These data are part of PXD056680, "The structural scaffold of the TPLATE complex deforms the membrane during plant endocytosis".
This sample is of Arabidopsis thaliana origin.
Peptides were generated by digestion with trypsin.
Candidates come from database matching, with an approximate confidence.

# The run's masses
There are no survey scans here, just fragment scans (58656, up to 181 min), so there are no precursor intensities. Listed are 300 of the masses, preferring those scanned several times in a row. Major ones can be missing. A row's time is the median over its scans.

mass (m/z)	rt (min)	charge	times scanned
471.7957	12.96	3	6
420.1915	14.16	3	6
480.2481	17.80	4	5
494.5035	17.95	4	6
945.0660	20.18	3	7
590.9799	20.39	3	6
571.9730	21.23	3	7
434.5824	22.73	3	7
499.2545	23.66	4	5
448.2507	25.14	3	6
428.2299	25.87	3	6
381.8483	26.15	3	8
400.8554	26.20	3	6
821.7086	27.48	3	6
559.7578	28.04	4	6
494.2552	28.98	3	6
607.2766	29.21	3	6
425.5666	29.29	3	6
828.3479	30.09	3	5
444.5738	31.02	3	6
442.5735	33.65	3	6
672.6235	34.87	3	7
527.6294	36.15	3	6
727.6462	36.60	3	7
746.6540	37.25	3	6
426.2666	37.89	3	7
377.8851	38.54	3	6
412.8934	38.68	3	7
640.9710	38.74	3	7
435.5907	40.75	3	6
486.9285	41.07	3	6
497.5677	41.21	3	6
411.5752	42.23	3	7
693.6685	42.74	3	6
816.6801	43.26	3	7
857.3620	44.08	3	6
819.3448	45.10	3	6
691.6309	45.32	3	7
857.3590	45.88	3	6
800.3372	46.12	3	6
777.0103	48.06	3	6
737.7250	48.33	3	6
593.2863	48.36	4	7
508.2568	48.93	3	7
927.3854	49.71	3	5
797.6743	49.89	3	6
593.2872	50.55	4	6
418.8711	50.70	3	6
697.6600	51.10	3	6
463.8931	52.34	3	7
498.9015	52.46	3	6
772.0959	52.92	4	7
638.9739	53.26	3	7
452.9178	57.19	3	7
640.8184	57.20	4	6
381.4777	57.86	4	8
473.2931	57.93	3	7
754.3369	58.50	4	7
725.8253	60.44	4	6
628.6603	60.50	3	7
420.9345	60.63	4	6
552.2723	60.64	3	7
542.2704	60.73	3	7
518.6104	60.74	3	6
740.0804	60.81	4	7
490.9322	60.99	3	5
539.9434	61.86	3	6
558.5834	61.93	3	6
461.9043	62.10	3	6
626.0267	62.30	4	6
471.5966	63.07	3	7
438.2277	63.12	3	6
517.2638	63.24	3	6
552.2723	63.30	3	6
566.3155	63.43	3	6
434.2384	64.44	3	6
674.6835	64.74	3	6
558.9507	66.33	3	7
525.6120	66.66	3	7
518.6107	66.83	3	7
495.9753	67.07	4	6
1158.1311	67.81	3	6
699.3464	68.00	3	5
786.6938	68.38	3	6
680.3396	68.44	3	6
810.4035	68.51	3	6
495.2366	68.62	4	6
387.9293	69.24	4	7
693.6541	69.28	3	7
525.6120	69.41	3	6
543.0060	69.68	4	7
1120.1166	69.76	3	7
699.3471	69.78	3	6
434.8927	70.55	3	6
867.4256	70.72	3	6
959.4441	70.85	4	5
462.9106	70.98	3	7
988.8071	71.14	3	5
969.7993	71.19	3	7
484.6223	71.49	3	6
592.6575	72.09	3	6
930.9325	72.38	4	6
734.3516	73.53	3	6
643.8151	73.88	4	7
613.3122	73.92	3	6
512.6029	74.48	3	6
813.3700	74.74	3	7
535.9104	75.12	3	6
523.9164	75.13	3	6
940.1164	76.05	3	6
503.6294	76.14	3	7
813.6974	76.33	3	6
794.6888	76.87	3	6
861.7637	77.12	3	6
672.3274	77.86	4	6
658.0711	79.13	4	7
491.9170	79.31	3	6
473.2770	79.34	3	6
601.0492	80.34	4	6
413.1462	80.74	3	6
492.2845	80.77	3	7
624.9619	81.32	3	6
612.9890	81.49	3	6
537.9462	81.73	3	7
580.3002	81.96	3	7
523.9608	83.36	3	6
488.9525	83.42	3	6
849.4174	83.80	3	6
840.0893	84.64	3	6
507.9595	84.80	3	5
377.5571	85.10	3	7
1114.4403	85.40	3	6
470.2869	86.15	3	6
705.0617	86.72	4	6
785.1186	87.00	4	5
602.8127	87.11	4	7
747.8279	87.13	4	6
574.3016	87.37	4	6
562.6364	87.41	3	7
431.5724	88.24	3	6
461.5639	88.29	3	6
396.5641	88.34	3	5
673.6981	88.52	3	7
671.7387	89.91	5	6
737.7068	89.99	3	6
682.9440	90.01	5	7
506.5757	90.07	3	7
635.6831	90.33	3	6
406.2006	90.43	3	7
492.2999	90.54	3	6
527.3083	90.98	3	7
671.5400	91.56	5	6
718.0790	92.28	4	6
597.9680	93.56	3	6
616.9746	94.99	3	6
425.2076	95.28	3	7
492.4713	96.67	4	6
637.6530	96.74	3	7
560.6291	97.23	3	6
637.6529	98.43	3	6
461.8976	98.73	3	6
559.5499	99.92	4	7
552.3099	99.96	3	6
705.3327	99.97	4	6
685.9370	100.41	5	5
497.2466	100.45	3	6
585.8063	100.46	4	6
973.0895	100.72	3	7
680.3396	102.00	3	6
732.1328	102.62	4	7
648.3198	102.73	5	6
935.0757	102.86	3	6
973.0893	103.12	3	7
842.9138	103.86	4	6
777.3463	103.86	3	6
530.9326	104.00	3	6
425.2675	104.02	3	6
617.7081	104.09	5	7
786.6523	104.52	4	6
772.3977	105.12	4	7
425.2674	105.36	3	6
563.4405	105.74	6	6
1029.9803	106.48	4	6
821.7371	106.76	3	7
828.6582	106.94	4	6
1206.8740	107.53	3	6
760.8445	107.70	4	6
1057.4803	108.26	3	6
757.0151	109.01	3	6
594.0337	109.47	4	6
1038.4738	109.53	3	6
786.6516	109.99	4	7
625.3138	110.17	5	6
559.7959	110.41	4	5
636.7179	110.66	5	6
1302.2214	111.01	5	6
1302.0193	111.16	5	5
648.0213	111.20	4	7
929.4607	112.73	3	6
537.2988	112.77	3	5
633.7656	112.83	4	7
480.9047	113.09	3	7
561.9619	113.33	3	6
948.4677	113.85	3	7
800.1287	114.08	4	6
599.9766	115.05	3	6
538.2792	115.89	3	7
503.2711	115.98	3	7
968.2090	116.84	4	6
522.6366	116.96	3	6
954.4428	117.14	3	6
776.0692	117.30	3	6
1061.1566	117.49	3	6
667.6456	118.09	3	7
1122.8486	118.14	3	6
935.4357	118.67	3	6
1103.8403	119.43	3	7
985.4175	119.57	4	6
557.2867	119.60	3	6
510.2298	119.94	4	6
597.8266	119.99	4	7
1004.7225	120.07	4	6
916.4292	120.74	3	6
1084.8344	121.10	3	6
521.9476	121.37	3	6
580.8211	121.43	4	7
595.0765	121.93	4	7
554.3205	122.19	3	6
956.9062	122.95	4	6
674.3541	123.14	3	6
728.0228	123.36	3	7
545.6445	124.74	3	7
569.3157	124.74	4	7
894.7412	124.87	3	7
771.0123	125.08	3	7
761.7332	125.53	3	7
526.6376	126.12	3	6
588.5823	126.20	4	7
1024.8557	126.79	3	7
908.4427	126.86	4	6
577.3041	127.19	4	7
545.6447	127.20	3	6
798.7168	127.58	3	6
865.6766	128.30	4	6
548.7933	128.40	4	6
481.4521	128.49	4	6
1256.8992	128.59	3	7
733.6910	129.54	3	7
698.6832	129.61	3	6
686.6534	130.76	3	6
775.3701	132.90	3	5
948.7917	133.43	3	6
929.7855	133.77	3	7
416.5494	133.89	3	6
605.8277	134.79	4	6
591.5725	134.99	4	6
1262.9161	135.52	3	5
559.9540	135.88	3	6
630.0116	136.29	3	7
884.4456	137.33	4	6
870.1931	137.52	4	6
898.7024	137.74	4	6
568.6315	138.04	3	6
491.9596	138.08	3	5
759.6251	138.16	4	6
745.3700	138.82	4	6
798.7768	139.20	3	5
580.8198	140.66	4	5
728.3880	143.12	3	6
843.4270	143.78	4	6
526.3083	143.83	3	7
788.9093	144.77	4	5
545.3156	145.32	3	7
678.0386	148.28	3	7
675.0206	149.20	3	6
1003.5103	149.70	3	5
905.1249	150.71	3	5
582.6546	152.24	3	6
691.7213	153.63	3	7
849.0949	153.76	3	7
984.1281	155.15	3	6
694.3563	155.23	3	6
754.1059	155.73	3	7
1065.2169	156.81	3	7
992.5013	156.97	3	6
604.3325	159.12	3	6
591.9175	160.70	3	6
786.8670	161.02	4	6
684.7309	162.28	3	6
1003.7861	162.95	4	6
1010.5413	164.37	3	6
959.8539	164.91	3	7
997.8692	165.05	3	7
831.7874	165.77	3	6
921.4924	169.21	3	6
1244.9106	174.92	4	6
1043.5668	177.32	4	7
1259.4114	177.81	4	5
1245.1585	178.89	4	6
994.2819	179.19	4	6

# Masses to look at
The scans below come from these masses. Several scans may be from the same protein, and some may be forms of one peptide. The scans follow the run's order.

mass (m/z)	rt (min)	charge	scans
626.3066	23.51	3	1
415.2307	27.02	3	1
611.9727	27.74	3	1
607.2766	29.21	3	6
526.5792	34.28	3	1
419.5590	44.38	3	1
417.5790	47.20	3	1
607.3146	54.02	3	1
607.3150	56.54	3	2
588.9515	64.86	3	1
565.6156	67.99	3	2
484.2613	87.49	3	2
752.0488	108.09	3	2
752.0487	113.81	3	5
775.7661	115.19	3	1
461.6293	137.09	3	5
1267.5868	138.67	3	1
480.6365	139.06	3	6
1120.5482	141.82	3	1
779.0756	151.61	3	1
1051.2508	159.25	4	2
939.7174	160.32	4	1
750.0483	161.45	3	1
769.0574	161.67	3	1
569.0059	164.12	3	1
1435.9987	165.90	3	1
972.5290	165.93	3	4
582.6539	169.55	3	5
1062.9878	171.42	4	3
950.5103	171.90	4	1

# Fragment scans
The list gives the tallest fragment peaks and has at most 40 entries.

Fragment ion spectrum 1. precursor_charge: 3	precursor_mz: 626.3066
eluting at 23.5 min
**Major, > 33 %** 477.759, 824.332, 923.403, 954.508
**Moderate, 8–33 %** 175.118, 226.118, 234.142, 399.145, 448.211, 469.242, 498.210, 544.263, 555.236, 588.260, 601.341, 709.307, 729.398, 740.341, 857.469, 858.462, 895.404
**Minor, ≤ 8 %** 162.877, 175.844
Assigned peaks: y1 +R = 175.118, y5 = 601.341, y6 +Q = 729.398, y8 +PQ = 954.508, y8++ = 477.759, b4 = 498.210, b5 +G = 555.236, b8 +PDG = 824.332, b9 +V = 923.403, y8-NH3++ = 469.242, a9 = 895.404, internal PQ = 226.118
Putative peptide: [Carbamyl]-VSHMGPDGVPQQQLGQR, strong, 85%
Protein: Protein PHYTOCHROME-DEPENDENT LATE-FLOWERING (PHL, F4IDB2)

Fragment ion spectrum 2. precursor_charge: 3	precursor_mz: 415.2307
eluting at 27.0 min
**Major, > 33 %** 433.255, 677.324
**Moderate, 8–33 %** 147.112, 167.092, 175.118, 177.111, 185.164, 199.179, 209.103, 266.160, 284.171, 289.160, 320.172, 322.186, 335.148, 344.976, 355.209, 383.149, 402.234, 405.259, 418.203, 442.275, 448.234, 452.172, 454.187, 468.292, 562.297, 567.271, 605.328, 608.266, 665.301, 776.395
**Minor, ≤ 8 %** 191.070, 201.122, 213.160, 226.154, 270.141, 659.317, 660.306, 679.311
Assigned peaks: y1 +K = 147.112, y2 +H = 284.171, y3 +A = 355.209, y4 +I = 468.292, b2 +RY = 320.172, b3 +L = 433.255, b4 +E = 562.297, b5 +D = 677.324, b6 +V = 776.395, y2-H2O = 266.160, b5-H2O = 659.317, a3 = 405.259, internal VI-CO = 185.164, internal AH = 209.103, internal VI = 213.160, internal IAH = 322.186
Putative peptide: RYLEDVIAHK, very strong, 99%
Protein: Large ribosomal subunit protein uL22z (RPL17A, Q93VI3) (or a close relative)

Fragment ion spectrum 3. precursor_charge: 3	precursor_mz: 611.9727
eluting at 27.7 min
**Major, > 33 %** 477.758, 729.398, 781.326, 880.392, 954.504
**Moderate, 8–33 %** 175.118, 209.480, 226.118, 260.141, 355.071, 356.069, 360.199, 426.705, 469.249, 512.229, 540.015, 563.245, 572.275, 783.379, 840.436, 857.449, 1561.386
Against scan 1, this peptide measures about 43.00 Da lighter. Recurring here: scan 1's y1, y6, y8 and y8++. Shifted by that mass: scan 1's b5 to 512.229, b8 to 781.326, b9 to 880.392.
Assigned peaks: y1 +R = 175.118, y3 +GQ = 360.199, y6 +QQL = 729.398, y7 +Q = 857.449, y8 +P = 954.504, y8++ = 477.758, b5 = 512.229, b8 +PDG = 781.326, b9 +V = 880.392, y7-NH3 = 840.436, y8-NH3++ = 469.249, internal PQ = 226.118
Putative peptide: VSHMGPDGVPQQQLGQR, strong, 90%
Protein: Protein PHYTOCHROME-DEPENDENT LATE-FLOWERING (PHL, F4IDB2)

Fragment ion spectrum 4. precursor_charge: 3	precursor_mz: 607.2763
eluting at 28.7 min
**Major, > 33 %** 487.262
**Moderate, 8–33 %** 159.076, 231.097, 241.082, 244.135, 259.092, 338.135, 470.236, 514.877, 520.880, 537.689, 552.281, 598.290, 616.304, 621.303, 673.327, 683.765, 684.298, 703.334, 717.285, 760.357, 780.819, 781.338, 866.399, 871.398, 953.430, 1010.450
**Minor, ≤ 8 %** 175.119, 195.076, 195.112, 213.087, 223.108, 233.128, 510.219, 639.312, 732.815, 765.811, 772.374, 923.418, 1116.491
Assigned peaks: nothing assigned
Putative peptide: no confident match

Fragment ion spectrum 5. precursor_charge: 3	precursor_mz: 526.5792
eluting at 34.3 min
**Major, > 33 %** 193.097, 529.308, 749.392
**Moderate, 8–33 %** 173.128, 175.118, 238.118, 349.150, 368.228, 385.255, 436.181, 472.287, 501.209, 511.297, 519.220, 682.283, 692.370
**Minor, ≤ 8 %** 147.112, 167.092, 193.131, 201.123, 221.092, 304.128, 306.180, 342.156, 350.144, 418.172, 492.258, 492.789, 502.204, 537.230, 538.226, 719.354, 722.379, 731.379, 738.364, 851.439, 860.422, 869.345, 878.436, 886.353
Assigned peaks: y1 +R = 175.118, y3 +PI = 385.255, y3++ = 193.131, y4 +S = 472.287, y5 +G = 529.308, y6 +Y = 692.370, y7 +G = 749.392, y8 +E = 878.436, b1 +[Carbamidomethyl]-Y = 221.092, b2 +Q = 349.150, b3 +S = 436.181, b4 +T = 537.230, b7 +YEG = 886.353, y3-NH3 = 368.228, y5-H2O = 511.297, y7-H2O = 731.379, y8-H2O = 860.422, b3-H2O = 418.172, b4-H2O = 519.220, b5-H2O = 682.283, a1 = 193.097
Putative peptide: [Carbamidomethyl]-YQSTYEGYGSPIR, strong, 90%
Protein: SH3 domain-containing protein (AXX17_At2g06100, A0A178VS05)

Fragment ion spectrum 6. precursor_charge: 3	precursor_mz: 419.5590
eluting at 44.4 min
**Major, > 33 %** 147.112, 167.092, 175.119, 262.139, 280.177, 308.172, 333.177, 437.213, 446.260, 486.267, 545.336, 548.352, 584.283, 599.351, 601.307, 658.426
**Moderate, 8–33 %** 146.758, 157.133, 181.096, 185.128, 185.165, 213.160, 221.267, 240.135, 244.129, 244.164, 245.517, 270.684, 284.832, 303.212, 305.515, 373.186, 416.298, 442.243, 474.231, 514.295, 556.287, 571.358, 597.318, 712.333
Assigned peaks: y1 +K = 147.112, y2 +D = 262.139, y3 +A = 333.177, y3++ = 167.092, y4 +L = 446.260, y5 +V = 545.336, b2 +H[Carbamidomethyl]I = 308.172, b3 +E = 437.213, b4 +F = 584.283, b5 +Q = 712.333, y2-H2O = 244.129, a2 = 280.177, a4 = 556.287, internal LA-CO = 157.133, internal LA = 185.128, internal VL-CO = 185.165, internal VL = 213.160
Putative peptide: H[Carbamidomethyl]IEFQVLADK, weak, 60%; [Carbamidomethyl]-HIEFQVLADK, very weak, 15%
Same sequence; the site is what is uncertain.
Protein: Biotin carboxylase, chloroplastic (CAC2, O04983), if the peptide is right

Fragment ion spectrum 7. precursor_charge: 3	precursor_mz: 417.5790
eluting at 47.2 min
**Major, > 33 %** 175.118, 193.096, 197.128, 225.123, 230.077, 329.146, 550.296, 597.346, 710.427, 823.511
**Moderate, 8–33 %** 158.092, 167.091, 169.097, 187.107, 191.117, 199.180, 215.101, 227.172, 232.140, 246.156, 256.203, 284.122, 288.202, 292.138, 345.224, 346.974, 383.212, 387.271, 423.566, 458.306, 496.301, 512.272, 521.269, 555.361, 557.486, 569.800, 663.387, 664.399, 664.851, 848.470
Assigned peaks: y1 +R = 175.118, y2 +A = 246.156, y3 +H = 383.212, y4 +L = 496.301, y5 +T = 597.346, y6 +L = 710.427, y7 +L = 823.511, b3 +VND = 329.146, y1-NH3 = 158.092, internal DV-CO = 187.107, internal DV = 215.101, internal ND = 230.077
Putative peptide: VNDVLLTLHAR, very strong, 99%
Protein: SH3 domain-containing protein (AXX17_At2g06100, A0A178VS05)

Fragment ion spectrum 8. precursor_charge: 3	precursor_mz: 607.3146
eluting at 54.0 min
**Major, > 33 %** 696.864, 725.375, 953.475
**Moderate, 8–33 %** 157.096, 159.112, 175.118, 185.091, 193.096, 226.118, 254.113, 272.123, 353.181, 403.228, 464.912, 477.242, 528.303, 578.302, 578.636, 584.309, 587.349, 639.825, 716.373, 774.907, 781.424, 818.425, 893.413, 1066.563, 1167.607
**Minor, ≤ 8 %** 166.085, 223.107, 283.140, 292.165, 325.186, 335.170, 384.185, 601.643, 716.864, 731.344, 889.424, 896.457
Assigned peaks: y1 +R = 175.118, y3 +LD = 403.228, y5 +AI = 587.349, y6 +H[Carbamidomethyl] = 781.424, y7 +D = 896.457, y8 +G = 953.475, y8++ = 477.242, y9 +L = 1066.563, y10 +T = 1167.607, y10++ = 584.309, y12++ +PQ = 696.864, y13++ +G = 725.375, y14++ +V = 774.907, y15++ +S = 818.425, y16+++ +P = 578.302, b2 +SP = 185.091, b3 +S = 272.123, y11-NH3++ = 639.825, y13-H2O++ = 716.373, y13-NH3++ = 716.864, b3-H2O = 254.113, b4-H2O = 353.181, a2 = 157.096, precursor-NH3+++ = 601.643, internal PQ = 226.118, internal GPQ = 283.140, internal GPQT = 384.185, y16+++ isotope = 578.636
Putative peptide: SPSVGPQTLGDH[Carbamidomethyl]AILDR, strong, 90%
Protein: Protein PHYTOCHROME-DEPENDENT LATE-FLOWERING (PHL, F4IDB2)

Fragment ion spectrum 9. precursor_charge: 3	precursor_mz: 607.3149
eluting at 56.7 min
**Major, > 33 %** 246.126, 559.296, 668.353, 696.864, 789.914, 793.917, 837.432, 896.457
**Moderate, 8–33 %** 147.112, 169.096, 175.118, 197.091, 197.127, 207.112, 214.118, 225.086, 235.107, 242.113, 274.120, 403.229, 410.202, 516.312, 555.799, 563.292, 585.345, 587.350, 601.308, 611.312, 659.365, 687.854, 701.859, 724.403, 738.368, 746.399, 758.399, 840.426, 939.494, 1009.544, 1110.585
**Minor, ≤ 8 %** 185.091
Assigned peaks: y1 +R = 175.118, y3 +LD = 403.229, y4 +I = 516.312, y5 +A = 587.350, y6 +H = 724.403, y8 +GD = 896.457, y9 +L = 1009.544, y10 +T = 1110.585, y10++ = 555.799, y12++ +PQ = 668.353, y13++ +G = 696.864, y14++ +V = 746.399, y15++ +S = 789.914, y16+++ +P = 559.296, b2 +[Carbamidomethyl]-SP = 242.113, y11-NH3++ = 611.312, y13-H2O++ = 687.854, b4-H2O = 410.202, a2 = 214.118, precursor-H2O+++ = 601.308, internal PS = 185.091
Putative peptide: [Carbamidomethyl]-SPSVGPQTLGDHAILDR, weak, 45%
Protein: Protein PHYTOCHROME-DEPENDENT LATE-FLOWERING (PHL, F4IDB2), if the peptide is right

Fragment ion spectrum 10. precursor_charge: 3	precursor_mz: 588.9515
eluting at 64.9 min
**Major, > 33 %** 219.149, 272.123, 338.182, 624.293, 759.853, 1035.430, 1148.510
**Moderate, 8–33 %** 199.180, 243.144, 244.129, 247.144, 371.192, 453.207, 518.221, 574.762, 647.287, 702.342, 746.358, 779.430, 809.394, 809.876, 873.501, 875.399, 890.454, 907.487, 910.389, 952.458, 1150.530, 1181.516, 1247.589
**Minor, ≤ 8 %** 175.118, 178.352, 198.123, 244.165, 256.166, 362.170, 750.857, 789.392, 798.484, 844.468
Assigned peaks: y1 +R = 175.118, y2 +Y = 338.182, y3 +D = 453.207, y4 +H[Carbamidomethyl] = 647.287, y5 +V = 746.358, y6 +E = 875.399, y7 +C[Carbamidomethyl] = 1035.430, y7++ = 518.221, y8 +I = 1148.510, y8++ = 574.762, y9 +V = 1247.589, y9++ = 624.293, y11++ +GV = 702.342, y12++ +D = 759.853, y13++ +V = 809.394, b2 +FV = 247.144, b3 +D = 362.170, b8 = 890.454, y12-H2O++ = 750.857, a2 = 219.149, internal GVV = 256.166, internal VDG = 272.123, internal VDGV = 371.192
Putative peptide: FVDGVVIC[Carbamidomethyl]EVH[Carbamidomethyl]DYR, strong, 90%
Protein: Protein PHYTOCHROME-DEPENDENT LATE-FLOWERING (PHL, F4IDB2)

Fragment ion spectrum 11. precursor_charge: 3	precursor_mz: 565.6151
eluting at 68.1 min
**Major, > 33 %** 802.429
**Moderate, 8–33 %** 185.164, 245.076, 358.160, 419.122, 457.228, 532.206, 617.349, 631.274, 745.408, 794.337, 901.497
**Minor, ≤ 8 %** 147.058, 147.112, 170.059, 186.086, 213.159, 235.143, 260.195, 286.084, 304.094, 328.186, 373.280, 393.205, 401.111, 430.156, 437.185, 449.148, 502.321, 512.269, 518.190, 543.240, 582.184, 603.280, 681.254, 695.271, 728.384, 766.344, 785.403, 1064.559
Assigned peaks: nothing assigned
Putative peptide: not identified

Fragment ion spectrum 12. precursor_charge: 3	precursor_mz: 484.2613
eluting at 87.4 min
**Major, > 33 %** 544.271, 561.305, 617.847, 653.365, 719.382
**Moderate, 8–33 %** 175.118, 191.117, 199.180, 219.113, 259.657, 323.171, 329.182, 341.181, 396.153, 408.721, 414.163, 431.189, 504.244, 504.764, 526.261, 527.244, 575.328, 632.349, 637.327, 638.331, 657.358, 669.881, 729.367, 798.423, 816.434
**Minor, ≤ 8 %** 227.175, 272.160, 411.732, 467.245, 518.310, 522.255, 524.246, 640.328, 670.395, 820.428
Assigned peaks: y1 +R = 175.118, y4 +PFV = 518.310, y4++ = 259.657, y5 +G = 575.328, y6 +G = 632.349, y7 +S = 719.382, y8 +P = 816.434, y8++ = 408.721, b2 +[Carbamidomethyl]-IT = 272.160, b4 +SY = 522.255, y8-H2O = 798.423, b3-H2O = 341.181, b4-H2O = 504.244
Putative peptide: [Carbamidomethyl]-ITSYLPSGGPFVR, moderate, 70%
Protein: Biotin carboxylase, chloroplastic (CAC2, O04983), if the peptide is right

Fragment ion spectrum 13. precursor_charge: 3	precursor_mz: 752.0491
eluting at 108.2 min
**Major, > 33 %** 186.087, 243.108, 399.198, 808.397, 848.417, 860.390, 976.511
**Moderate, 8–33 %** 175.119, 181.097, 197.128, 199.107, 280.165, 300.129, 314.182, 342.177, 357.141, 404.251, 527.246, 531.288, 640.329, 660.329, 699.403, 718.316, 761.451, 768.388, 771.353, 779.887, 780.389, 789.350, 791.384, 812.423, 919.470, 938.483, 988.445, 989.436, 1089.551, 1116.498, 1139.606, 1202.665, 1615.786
Assigned peaks: y1 +R = 175.119, y4 +E[Carbamidomethyl]AV = 531.288, y5 +E = 660.329, y9 = 1089.551, y15 = 1615.786, y15++ = 808.397, b2 +NA = 186.087, b3 +G = 243.108, b4 +V = 342.177, a4 = 314.182, internal PGSD = 357.141, internal PGSDGL = 527.246
Putative peptide: NAGVPTVPGSDGLLQSTEE[Carbamidomethyl]AVR, very weak, 35%
Protein: Biotin carboxylase, chloroplastic (CAC2, O04983), if the peptide is right

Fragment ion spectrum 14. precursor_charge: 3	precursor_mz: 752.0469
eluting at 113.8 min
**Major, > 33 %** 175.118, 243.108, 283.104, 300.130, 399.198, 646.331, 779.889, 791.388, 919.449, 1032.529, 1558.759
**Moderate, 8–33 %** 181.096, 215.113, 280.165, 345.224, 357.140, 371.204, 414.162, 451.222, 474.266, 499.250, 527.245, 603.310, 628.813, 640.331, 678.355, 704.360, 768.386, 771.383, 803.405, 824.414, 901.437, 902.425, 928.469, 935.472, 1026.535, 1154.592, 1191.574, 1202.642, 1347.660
Assigned peaks: y1 +R = 175.118, y3 +AV = 345.224, y4 +E = 474.266, y5 +E = 603.310, y6 +T = 704.360, y7 +S = 791.388, y8 +Q = 919.449, y9 +L = 1032.529, y11 +GL = 1202.642, y15 = 1558.759, y15++ = 779.889, y18++ +PTV = 928.469, b2 +[Carbamidomethyl]-NA = 243.108, b3 +G = 300.130, b4 +V = 399.198, y8-H2O = 901.437, y8-NH3 = 902.425, y8-H2O++ = 451.222, b3-NH3 = 283.104, b7-H2O = 678.355, a2 = 215.113, a4 = 371.204, internal PGSD = 357.140, internal PGSDG = 414.162, internal PGSDGL = 527.245
Putative peptide: [Carbamidomethyl]-NAGVPTVPGSDGLLQSTEEAVR, moderate, 70%
Protein: Biotin carboxylase, chloroplastic (CAC2, O04983), if the peptide is right

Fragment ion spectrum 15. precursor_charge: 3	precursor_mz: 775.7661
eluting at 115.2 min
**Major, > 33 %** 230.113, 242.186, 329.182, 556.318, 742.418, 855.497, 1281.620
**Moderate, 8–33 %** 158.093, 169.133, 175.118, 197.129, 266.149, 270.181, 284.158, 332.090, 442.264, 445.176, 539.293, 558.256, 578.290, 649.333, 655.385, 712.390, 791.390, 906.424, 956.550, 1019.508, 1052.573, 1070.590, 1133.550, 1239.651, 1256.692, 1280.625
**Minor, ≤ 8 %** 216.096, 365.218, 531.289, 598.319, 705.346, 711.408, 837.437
Assigned peaks: y1 +R = 175.118, y5 = 556.318, y6 +V = 655.385, y7 +S = 742.418, y8 +I = 855.497, y9 +T = 956.550, y10 +N = 1070.590, y12 +SV = 1256.692, b2 +TQ = 230.113, b3 +V = 329.182, b4 +I = 442.264, y1-NH3 = 158.093, y5-NH3 = 539.293, b7-NH3 = 712.390, internal PV-CO = 169.133, internal PV = 197.129, internal NT = 216.096, internal SPV-H2O = 266.149, internal SPV = 284.158, internal PVSVNT = 598.319
Putative peptide: TQVISTVGSPVSVNTISVPVNAR, very strong, 99%
Protein: Protein PHYTOCHROME-DEPENDENT LATE-FLOWERING (PHL, F4IDB2)

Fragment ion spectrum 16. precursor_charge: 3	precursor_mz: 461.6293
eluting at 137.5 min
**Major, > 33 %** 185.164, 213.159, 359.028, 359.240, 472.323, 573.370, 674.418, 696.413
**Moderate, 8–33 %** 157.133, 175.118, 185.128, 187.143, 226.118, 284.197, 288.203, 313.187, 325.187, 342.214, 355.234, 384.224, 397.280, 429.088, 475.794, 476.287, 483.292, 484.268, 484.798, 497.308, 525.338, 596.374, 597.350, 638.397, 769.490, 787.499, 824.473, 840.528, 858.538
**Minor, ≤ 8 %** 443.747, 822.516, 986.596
Assigned peaks: y1 +R = 175.118, y2 +I = 288.203, y3 +A = 359.240, y4 +I = 472.323, y5 +T = 573.370, y6 +T = 674.418, y7 +L = 787.499, y8 +A = 858.538, y9 +Q = 986.596, b2 +IV = 213.159, b3 +A = 284.197, b4 +I = 397.280, b5 +Q = 525.338, b6 +A = 596.374, y3-NH3 = 342.214, y7-H2O = 769.490, y8-H2O = 840.528, y9-H2O++ = 484.798, a2 = 185.164, internal AI-CO = 157.133, internal AI = 185.128, internal AIQ = 313.187, internal AIQA = 384.224
Putative peptide: IVAIQALTTIAIR, very strong, 99%
Protein: SH3 domain-containing protein (AXX17_At2g06100, A0A178VS05)

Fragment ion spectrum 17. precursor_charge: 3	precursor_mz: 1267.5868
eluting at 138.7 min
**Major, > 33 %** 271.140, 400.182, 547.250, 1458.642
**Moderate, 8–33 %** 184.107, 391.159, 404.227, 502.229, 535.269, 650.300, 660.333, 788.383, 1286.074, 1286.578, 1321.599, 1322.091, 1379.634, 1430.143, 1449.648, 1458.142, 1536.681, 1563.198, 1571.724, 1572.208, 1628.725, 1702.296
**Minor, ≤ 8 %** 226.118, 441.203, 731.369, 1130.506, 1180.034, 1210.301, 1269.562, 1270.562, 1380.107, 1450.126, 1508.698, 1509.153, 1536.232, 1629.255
Assigned peaks: y3 +WAK = 404.227, y4 +M = 535.269, y5 +D = 650.300, b2 +[Carbamidomethyl]-VN = 271.140, b3 +E = 400.182, b4 +F = 547.250, b5 +I = 660.333, b6 +A = 731.369, internal NEF = 391.159
Putative peptide: [Carbamidomethyl]-VNEFIAGVGTDAPDVEEENVFSRPSVGYDDMWAK, weak, 40%
Protein: SH3 domain-containing protein (AXX17_At2g06100, A0A178VS05), if the peptide is right

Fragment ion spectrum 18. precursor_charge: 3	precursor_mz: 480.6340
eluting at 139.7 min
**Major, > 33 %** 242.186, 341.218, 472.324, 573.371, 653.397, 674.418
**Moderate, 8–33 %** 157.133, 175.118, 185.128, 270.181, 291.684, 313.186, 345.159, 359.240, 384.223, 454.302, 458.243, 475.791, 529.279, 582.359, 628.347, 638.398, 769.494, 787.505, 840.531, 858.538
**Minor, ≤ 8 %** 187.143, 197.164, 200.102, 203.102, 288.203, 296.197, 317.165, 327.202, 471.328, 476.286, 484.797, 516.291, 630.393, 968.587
Assigned peaks: y1 +R = 175.118, y2 +I = 288.203, y3 +A = 359.240, y4 +I = 472.324, y5 +T = 573.371, y6 +T = 674.418, y7 +L = 787.505, y8 +A = 858.538, b2 +[Carbamidomethyl]-IV = 270.181, b3 +A = 341.218, b4 +I = 454.302, b5 +Q = 582.359, b6 +A = 653.397, y7-H2O = 769.494, y8-H2O = 840.531, y9-H2O++ = 484.797, a2 = 242.186, internal AI-CO = 157.133, internal AI = 185.128, internal QA = 200.102, internal TT = 203.102, internal AIQ = 313.186, internal AIQA = 384.223
Putative peptide: [Carbamidomethyl]-IVAIQALTTIAIR, weak, 40%
Protein: SH3 domain-containing protein (AXX17_At2g06100, A0A178VS05), if the peptide is right

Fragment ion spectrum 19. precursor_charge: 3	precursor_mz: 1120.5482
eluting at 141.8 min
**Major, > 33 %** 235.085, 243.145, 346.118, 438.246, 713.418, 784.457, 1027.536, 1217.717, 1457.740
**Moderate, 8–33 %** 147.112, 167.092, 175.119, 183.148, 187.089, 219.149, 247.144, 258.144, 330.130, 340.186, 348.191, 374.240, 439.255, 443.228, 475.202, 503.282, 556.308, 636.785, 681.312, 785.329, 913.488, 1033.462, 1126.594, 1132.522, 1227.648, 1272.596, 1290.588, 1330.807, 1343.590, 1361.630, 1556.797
Assigned peaks: y1 +K = 147.112, y3 +VQ = 374.240, y4 +E = 503.282, y6 +PI = 713.418, y7 +A = 784.457, y8 +E = 913.488, y9 +N = 1027.536, y10 +V = 1126.594, y11 +T = 1227.648, y13 +TE = 1457.740, y14 +V = 1556.797, b2 +VF = 247.144, b3 +T = 348.191, b9 = 1033.462, b10 +V = 1132.522, b12 +SA = 1290.588, b13 +A = 1361.630, y2-NH3 = 258.144, b12-H2O = 1272.596, b13-H2O = 1343.590, a2 = 219.149, internal AEE = 330.130, internal PIE = 340.186, internal PIEV = 439.255
Putative peptide: VFTPSEDEQVSAAEEALVTETVNEAPIEVQK, very strong, 99%
Protein: Nuclear transport factor 2 (NTF2) family protein with RNA binding (RRM-RBD-RNP motifs) domain-containing protein (At3g25150, F4J8X6)

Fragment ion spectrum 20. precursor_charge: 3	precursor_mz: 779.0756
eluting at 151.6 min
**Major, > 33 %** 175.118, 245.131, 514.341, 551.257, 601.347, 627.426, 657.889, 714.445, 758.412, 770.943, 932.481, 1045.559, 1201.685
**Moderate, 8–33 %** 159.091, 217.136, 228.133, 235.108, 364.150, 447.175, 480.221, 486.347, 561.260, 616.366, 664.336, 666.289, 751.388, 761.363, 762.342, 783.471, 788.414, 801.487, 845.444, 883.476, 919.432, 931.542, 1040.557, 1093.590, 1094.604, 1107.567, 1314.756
Assigned peaks: y6 = 616.366, y10 = 1107.567, b2 +LN = 228.133, W immonium = 159.091
Putative peptide: LNAAIC[Carbamidomethyl]C[Carbamidomethyl]APALAFGTWGLLEGK with an M+2 precursor, very weak, 30%; FSDNLGGASSLVQIWEARLNR with an M+2 precursor, very weak, 20%
Different peptides fit this precursor.
Protein: Protein DJ-1 homolog B (DJ1B, Q9MAH3), if the peptide is right

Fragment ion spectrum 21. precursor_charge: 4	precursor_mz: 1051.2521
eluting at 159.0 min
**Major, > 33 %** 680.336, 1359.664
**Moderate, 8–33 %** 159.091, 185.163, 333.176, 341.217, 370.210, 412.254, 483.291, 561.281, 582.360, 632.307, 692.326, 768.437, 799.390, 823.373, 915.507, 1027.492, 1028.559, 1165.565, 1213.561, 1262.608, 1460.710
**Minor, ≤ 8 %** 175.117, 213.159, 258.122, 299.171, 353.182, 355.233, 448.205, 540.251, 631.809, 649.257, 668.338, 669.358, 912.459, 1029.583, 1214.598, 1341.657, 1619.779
Assigned peaks: y3 +ADK = 333.176, y4 +D = 448.205, y6 +ML = 692.326, y7 +M = 823.373, y11 = 1165.565, y12 +P = 1262.608, y12++ = 631.809, y13 +P = 1359.664, y13++ = 680.336, y14 +T = 1460.710, b2 +LV = 213.159, b3 +Q = 341.217, b4 +A = 412.254, b5 +A = 483.291, b6 +V = 582.360, b7 +W = 768.437, b8 +F = 915.507, y13-H2O = 1341.657, a2 = 185.163, internal AW = 258.122, internal VQA = 299.171, internal TPPG = 353.182, internal VQAA = 370.210, W immonium = 159.091, y12++ isotope = 632.307
Putative peptide: LVQAAVWFLGENANYAASEYAWESATPPGTALMMLDADK, strong, 90%
Protein: SH3 domain-containing protein (AXX17_At2g06100, A0A178VS05)

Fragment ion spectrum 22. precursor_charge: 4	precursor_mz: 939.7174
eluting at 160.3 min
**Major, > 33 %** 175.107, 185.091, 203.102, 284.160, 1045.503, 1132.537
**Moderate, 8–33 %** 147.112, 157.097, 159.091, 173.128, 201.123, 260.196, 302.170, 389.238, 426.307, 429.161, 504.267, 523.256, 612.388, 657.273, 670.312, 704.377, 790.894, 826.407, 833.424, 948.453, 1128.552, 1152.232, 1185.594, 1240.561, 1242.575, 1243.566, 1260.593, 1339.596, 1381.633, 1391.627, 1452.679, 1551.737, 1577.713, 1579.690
Assigned peaks: y1 +K = 147.112, y2 +L = 260.196, y3 +E = 389.238, y4 +D = 504.267, y6 +SL = 704.377, y7 +E = 833.424, y8 +D = 948.453, y9 +P = 1045.503, y9++ = 523.256, y10 +S = 1132.537, y11 +Q = 1260.593, y12 +M = 1391.627, y13 +W = 1577.713, y28+++ = 1128.552, y29+++ +A = 1152.232, b2 +TT = 203.102, b3 +V = 302.170, b11++ = 670.312, y11-H2O = 1242.575, y11-NH3 = 1243.566, b2-H2O = 185.091, b3-H2O = 284.160, a2 = 175.107, internal TV-CO = 173.128, internal TV = 201.123, internal IKAL = 426.307, internal SPDE = 429.161, internal PDESLD = 657.273, W immonium = 159.091
Putative peptide: TTVAC[Carbamidomethyl]EC[Carbamidomethyl]VYVRAMVIKALIWMQSPDESLDELK, very strong, 99%
Protein: SH3 domain-containing protein (AXX17_At2g06100, A0A178VS05)

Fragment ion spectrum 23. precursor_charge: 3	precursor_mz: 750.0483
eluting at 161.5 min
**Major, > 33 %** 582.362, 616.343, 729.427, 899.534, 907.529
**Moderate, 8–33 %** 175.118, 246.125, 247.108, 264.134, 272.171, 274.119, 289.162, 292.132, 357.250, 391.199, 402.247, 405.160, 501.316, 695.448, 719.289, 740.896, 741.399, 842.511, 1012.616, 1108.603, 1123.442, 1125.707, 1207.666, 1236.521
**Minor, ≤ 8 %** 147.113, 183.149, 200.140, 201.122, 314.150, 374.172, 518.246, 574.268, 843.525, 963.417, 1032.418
Assigned peaks: y1 +R = 175.118, y2 +N = 289.162, y3 +L = 402.247, y4 +V = 501.316, y5 +D = 616.343, y6 +L = 729.427, y7 +L = 842.511, y8 +G = 899.534, y9 +L = 1012.616, y10 +L = 1125.707, b7 = 719.289, b9 +PF = 963.417, b10 +C[Carbamidomethyl] = 1123.442, b11 +L = 1236.521, internal PFC[Carbamidomethyl] = 405.160, internal PFC[Carbamidomethyl]L = 518.246
Putative peptide: STQSEADPFC[Carbamidomethyl]LLGLLDVLNR, very strong, 99%
Protein: Probable NOT transcription complex subunit VIP2 (VIP2, Q9FPW4)

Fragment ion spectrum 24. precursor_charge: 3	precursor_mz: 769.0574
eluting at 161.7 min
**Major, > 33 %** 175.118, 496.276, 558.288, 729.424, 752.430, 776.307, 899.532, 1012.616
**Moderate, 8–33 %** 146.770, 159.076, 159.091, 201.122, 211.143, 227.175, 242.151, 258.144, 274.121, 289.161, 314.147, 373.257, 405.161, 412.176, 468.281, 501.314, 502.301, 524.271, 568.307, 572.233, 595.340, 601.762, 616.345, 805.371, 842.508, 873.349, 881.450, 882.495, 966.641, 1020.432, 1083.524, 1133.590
Compared with scan 23, the neutral mass is about 57.03 Da heavier. Shared peaks include scan 23's y1, y2, y4, y5, y6, y7, y8 and y9. Shifted by that mass: that scan's b7 to 776.307, b9 to 1020.432.
Assigned peaks: y1 +R = 175.118, y2 +N = 289.161, y4 +VL = 501.314, y5 +D = 616.345, y6 +L = 729.424, y7 +L = 842.508, y8 +G = 899.532, y9 +L = 1012.616, b7 = 776.307, b8 +P = 873.349, b9 +F = 1020.432, y8-NH3 = 882.495, b5-H2O = 572.233, internal LL = 227.175, internal C[Carbamidomethyl]L = 274.121, internal PFC[Carbamidomethyl] = 405.161
Putative peptide: [Carbamidomethyl]-STQSEADPFC[Carbamidomethyl]LLGLLDVLNR, weak, 50%; STQSE[Carbamidomethyl]ADPFC[Carbamidomethyl]LLGLLDVLNR, very weak, 20%
Same sequence; the site is what is uncertain.
Protein: Probable NOT transcription complex subunit VIP2 (VIP2, Q9FPW4), if the peptide is right

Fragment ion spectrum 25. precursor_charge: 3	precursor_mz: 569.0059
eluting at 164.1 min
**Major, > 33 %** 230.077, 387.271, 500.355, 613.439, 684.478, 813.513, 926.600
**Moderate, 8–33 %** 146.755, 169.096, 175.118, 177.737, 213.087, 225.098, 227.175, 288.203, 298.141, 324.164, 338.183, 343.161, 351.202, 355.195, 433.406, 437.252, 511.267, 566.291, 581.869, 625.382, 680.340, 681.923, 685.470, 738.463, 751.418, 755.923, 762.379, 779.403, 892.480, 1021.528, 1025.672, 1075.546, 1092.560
Assigned peaks: y1 +R = 175.118, y2 +I = 288.203, y3 +V = 387.271, y4 +I = 500.355, y5 +L = 613.439, y6 +A = 684.478, y7 +E = 813.513, y8 +L = 926.600, y9 +V = 1025.672, y10++ +H = 581.869, y11++ +S = 625.382, y12++ +L = 681.923, y13++ +L = 738.463, b2 +DN = 230.077, b3 +L = 343.161, b6 +LSH = 680.340, b7 +V = 779.403, b8 +L = 892.480, b9 +E = 1021.528, b9++ = 511.267, b10 +A = 1092.560, b7-NH3 = 762.379, b10-NH3 = 1075.546, internal SH = 225.098, internal LL = 227.175, internal SHV = 324.164, internal LSH = 338.183, internal LSHV = 437.252
Putative peptide: DNLLSHVLEALIVIR, very strong, 99%
Protein: Auxin transport protein BIG (BIG, Q9SRU2)

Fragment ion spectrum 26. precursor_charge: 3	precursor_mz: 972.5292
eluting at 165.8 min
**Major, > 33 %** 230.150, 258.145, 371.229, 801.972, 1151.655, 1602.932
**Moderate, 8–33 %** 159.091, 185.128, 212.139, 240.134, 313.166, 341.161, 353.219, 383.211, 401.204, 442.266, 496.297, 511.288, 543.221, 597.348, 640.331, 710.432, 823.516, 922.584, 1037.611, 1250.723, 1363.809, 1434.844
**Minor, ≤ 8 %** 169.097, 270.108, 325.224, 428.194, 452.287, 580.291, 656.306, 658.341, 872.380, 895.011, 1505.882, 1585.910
Relative to scan 7, the neutral mass is about 1664.85 Da heavier. Shared peaks include that scan's y4, y5, y6 and y7.
Assigned peaks: y4 = 496.297, y5 +T = 597.348, y6 +L = 710.432, y7 +L = 823.516, y8 +V = 922.584, y9 +D = 1037.611, y10 +N = 1151.655, y11 +V = 1250.723, y12 +L = 1363.809, y13 +A = 1434.844, y14 +A = 1505.882, y15 +P = 1602.932, y15++ = 801.972, y16++ +W = 895.011, b2 +[Carbamidomethyl]-SI = 258.145, b3 +I = 371.229, b4 +A = 442.266, b6 +SE = 658.341, y15-NH3 = 1585.910, b2-H2O = 240.134, b3-H2O = 353.219, b5-H2O = 511.288, b6-H2O = 640.331, a2 = 230.150, internal PA = 169.097, internal IA = 185.128, internal DPG = 270.108, internal PGW = 341.161, internal IASE = 401.204, internal PAALV = 452.287, internal PGWPAA = 580.291, W immonium = 159.091
Putative peptide: [Carbamidomethyl]-SIIASELSDPGWPAALVNDVLLTLHAR, moderate, 75%
Protein: SH3 domain-containing protein (AXX17_At2g06100, A0A178VS05), if the peptide is right

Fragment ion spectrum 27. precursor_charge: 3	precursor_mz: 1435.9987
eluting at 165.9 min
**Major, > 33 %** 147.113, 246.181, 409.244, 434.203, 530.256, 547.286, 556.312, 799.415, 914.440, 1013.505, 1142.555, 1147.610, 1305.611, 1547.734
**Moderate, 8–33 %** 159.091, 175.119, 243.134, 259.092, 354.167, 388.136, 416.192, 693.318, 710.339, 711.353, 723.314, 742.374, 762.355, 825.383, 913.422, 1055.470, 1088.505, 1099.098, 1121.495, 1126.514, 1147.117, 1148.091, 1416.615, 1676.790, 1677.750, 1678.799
Assigned peaks: y1 +K = 147.113, y2 +V = 246.181, y3 +Y = 409.244, y4 +F = 556.312, y6 +GW = 799.415, y7 +D = 914.440, y8 +V = 1013.505, y9 +E = 1142.555, y10 +Y = 1305.611, y12 +IE = 1547.734, y13 +E = 1676.790, b4 = 434.203, b5 +L = 547.286, b7 +YD = 825.383, b4-H2O = 416.192, b9-H2O = 1055.470, b10-H2O = 1126.514, internal EL = 243.134, internal EE = 259.092, internal EEE = 388.136, W immonium = 159.091
Putative peptide: [Carbamidomethyl]-FGTALYDFTAGGDDELNLTAEEELEIEYEVDGWFYVK, very weak, 30%
Protein: SH3 domain-containing protein (AXX17_At2g06100, A0A178VS05), if the peptide is right

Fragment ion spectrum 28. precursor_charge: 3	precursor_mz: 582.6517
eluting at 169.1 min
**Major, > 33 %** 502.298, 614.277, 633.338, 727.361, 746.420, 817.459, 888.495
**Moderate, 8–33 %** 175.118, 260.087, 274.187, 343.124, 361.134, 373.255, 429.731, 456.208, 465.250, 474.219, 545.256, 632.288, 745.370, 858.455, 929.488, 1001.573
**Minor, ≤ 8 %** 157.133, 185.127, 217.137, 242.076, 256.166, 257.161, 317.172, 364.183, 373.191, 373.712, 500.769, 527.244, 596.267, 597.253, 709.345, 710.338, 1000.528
Assigned peaks: y1 +R = 175.118, y2 +V = 274.187, y3 +V = 373.255, y4 +E = 502.298, y5 +M = 633.338, y5++ = 317.172, y6 +L = 746.420, y6++ = 373.712, y7 +A = 817.459, y8 +A = 888.495, y9 +L = 1001.573, b2 +[Carbamidomethyl]-SD = 260.087, b3 +T = 361.134, b4 +I = 474.219, b5 +A = 545.256, b6 +S = 632.288, b7 +L = 745.370, b8 +L = 858.455, b9 +A = 929.488, b10 +A = 1000.528, y2-NH3 = 257.161, b2-H2O = 242.076, b3-H2O = 343.124, b4-H2O = 456.208, b5-H2O = 527.244, b6-H2O = 614.277, b7-H2O = 727.361, internal IA-CO = 157.133, internal IA = 185.127, internal LAA = 256.166
Putative peptide: [Carbamidomethyl]-SDTIASLLAALMEVVR, weak, 55%; SD[Carbamidomethyl]TIASLLAALMEVVR, very weak, 15%
Same sequence; the site is what is uncertain.
Protein: SH3 domain-containing protein (AXX17_At2g06100, A0A178VS05), if the peptide is right

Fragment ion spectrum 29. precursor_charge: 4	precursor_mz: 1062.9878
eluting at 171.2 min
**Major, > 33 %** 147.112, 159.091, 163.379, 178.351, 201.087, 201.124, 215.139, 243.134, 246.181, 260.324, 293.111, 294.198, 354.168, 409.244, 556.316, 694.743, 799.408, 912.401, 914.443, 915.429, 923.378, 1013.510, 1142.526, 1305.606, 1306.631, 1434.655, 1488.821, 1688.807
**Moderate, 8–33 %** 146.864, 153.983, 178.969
Assigned peaks: y1 +K = 147.112, y2 +V = 246.181, y3 +Y = 409.244, y4 +F = 556.316, y6 +GW = 799.408, y7 +D = 914.443, y8 +V = 1013.510, y10 +YE = 1305.606, y11 +E = 1434.655, b8 = 915.429, internal AE = 201.087, internal LT = 215.139, internal EL = 243.134, internal EY = 293.111, W immonium = 159.091
Putative peptide: FGTALYDFTAGGDDELNLTAEEELEIEYEVDGWFYVK, strong, 90%
Protein: SH3 domain-containing protein (AXX17_At2g06100, A0A178VS05)

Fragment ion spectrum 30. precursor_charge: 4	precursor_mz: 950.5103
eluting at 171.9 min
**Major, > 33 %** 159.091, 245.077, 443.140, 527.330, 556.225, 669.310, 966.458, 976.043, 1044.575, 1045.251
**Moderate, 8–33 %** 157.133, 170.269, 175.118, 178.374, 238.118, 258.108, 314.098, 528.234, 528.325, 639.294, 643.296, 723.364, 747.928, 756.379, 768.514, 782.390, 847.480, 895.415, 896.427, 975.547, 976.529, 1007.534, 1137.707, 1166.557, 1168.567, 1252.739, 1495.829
Assigned peaks: y1 +R = 175.118, y5 = 527.330, y7 +LK = 768.514, y11 = 1137.707, y12 +D = 1252.739, y17++ = 847.480, y21++ = 975.547, b3 +[Gln->pyro-Glu]-QSD = 314.098, b4 +E = 443.140, b5 +I = 556.225, b6 +I = 669.310, b7 +L = 782.390, a5 = 528.234, internal DE = 245.077, internal AEG = 258.108, y21++ isotope = 976.043
Putative peptide: [Gln->pyro-Glu]-QSDEIILFIDEVHTLIGAGAAEGAIDAANILKPALAR, strong, 90%
Protein: Chaperone protein ClpC2, chloroplastic (CLPC2, Q9SXJ7) (or a close relative)

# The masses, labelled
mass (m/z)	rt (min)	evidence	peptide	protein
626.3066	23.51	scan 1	[Carbamyl]-VSHMGPDGVPQQQLGQR	PHL
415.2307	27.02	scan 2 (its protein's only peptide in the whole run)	RYLEDVIAHK	RPL17A (or a close relative) (rests on one peptide)
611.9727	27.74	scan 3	VSHMGPDGVPQQQLGQR	PHL
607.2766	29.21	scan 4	unassigned	-
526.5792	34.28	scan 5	[Carbamidomethyl]-YQSTYEGYGSPIR	SH3 domain-containing protein (A0A178VS05)
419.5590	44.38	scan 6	H[Carbamidomethyl]IEFQVLADK (uncertain)	CAC2, if the peptide is right
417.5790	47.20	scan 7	VNDVLLTLHAR	SH3 domain-containing protein (A0A178VS05)
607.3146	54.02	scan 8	SPSVGPQTLGDH[Carbamidomethyl]AILDR	PHL
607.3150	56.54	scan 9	[Carbamidomethyl]-SPSVGPQTLGDHAILDR (only a guess)	PHL, if the peptide is right
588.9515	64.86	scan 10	FVDGVVIC[Carbamidomethyl]EVH[Carbamidomethyl]DYR	PHL
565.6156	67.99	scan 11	unassigned	-
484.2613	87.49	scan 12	[Carbamidomethyl]-ITSYLPSGGPFVR (uncertain)	CAC2, if the peptide is right
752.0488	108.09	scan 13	NAGVPTVPGSDGLLQSTEE[Carbamidomethyl]AVR (only a guess)	CAC2, if the peptide is right
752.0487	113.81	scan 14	[Carbamidomethyl]-NAGVPTVPGSDGLLQSTEEAVR (uncertain)	CAC2, if the peptide is right
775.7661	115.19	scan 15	TQVISTVGSPVSVNTISVPVNAR	PHL
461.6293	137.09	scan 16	IVAIQALTTIAIR	SH3 domain-containing protein (A0A178VS05)
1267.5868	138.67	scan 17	[Carbamidomethyl]-VNEFIAGVGTDAPDVEEENVFSRPSVGYDDMWAK (only a guess)	SH3 domain-containing protein (A0A178VS05), if the peptide is right
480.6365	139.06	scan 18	[Carbamidomethyl]-IVAIQALTTIAIR (only a guess)	SH3 domain-containing protein (A0A178VS05), if the peptide is right
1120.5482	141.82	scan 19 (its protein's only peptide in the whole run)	VFTPSEDEQVSAAEEALVTETVNEAPIEVQK	Nuclear transport factor 2 (NTF2) family protein with RNA binding (RRM-RBD-RNP motifs) domain-containing protein (F4J8X6) (rests on one peptide)
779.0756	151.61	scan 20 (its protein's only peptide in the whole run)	LNAAIC[Carbamidomethyl]C[Carbamidomethyl]APALAFGTWGLLEGK with an M+2 precursor (only a guess)	DJ1B, if the peptide is right (rests on one peptide)
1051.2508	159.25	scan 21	LVQAAVWFLGENANYAASEYAWESATPPGTALMMLDADK	SH3 domain-containing protein (A0A178VS05)
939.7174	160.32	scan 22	TTVAC[Carbamidomethyl]EC[Carbamidomethyl]VYVRAMVIKALIWMQSPDESLDELK	SH3 domain-containing protein (A0A178VS05)
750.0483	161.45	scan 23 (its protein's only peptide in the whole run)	STQSEADPFC[Carbamidomethyl]LLGLLDVLNR	VIP2 (rests on one peptide)
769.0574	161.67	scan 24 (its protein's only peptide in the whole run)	[Carbamidomethyl]-STQSEADPFC[Carbamidomethyl]LLGLLDVLNR (uncertain)	VIP2, if the peptide is right (rests on one peptide)
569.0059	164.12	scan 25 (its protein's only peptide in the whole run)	DNLLSHVLEALIVIR	BIG (rests on one peptide)
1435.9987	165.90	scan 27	[Carbamidomethyl]-FGTALYDFTAGGDDELNLTAEEELEIEYEVDGWFYVK (only a guess)	SH3 domain-containing protein (A0A178VS05), if the peptide is right
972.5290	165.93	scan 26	[Carbamidomethyl]-SIIASELSDPGWPAALVNDVLLTLHAR (uncertain)	SH3 domain-containing protein (A0A178VS05), if the peptide is right
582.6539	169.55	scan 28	[Carbamidomethyl]-SDTIASLLAALMEVVR (uncertain)	SH3 domain-containing protein (A0A178VS05), if the peptide is right
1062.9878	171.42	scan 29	FGTALYDFTAGGDDELNLTAEEELEIEYEVDGWFYVK	SH3 domain-containing protein (A0A178VS05)
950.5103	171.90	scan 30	[Gln->pyro-Glu]-QSDEIILFIDEVHTLIGAGAAEGAIDAANILKPALAR	CLPC2 (or a close relative)

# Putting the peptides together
- Scans 1, 3, 8, 10 and 15: 4 peptides of Protein PHYTOCHROME-DEPENDENT LATE-FLOWERING (PHL, F4IDB2). These scans cover residues 128-141, 377-393 and 618-657 of its 1325 residues. Scan 9 may belong here too.
- Scans 5, 7, 16, 21, 22 and 29: 6 peptides of SH3 domain-containing protein (AXX17_At2g06100, A0A178VS05). These scans cover residues 565-596, 613-623, 714-752, 784-796, 1081-1093 and 1138-1174 of its 1196 residues. Scans 17, 18, 26, 27 and 28 may belong here too.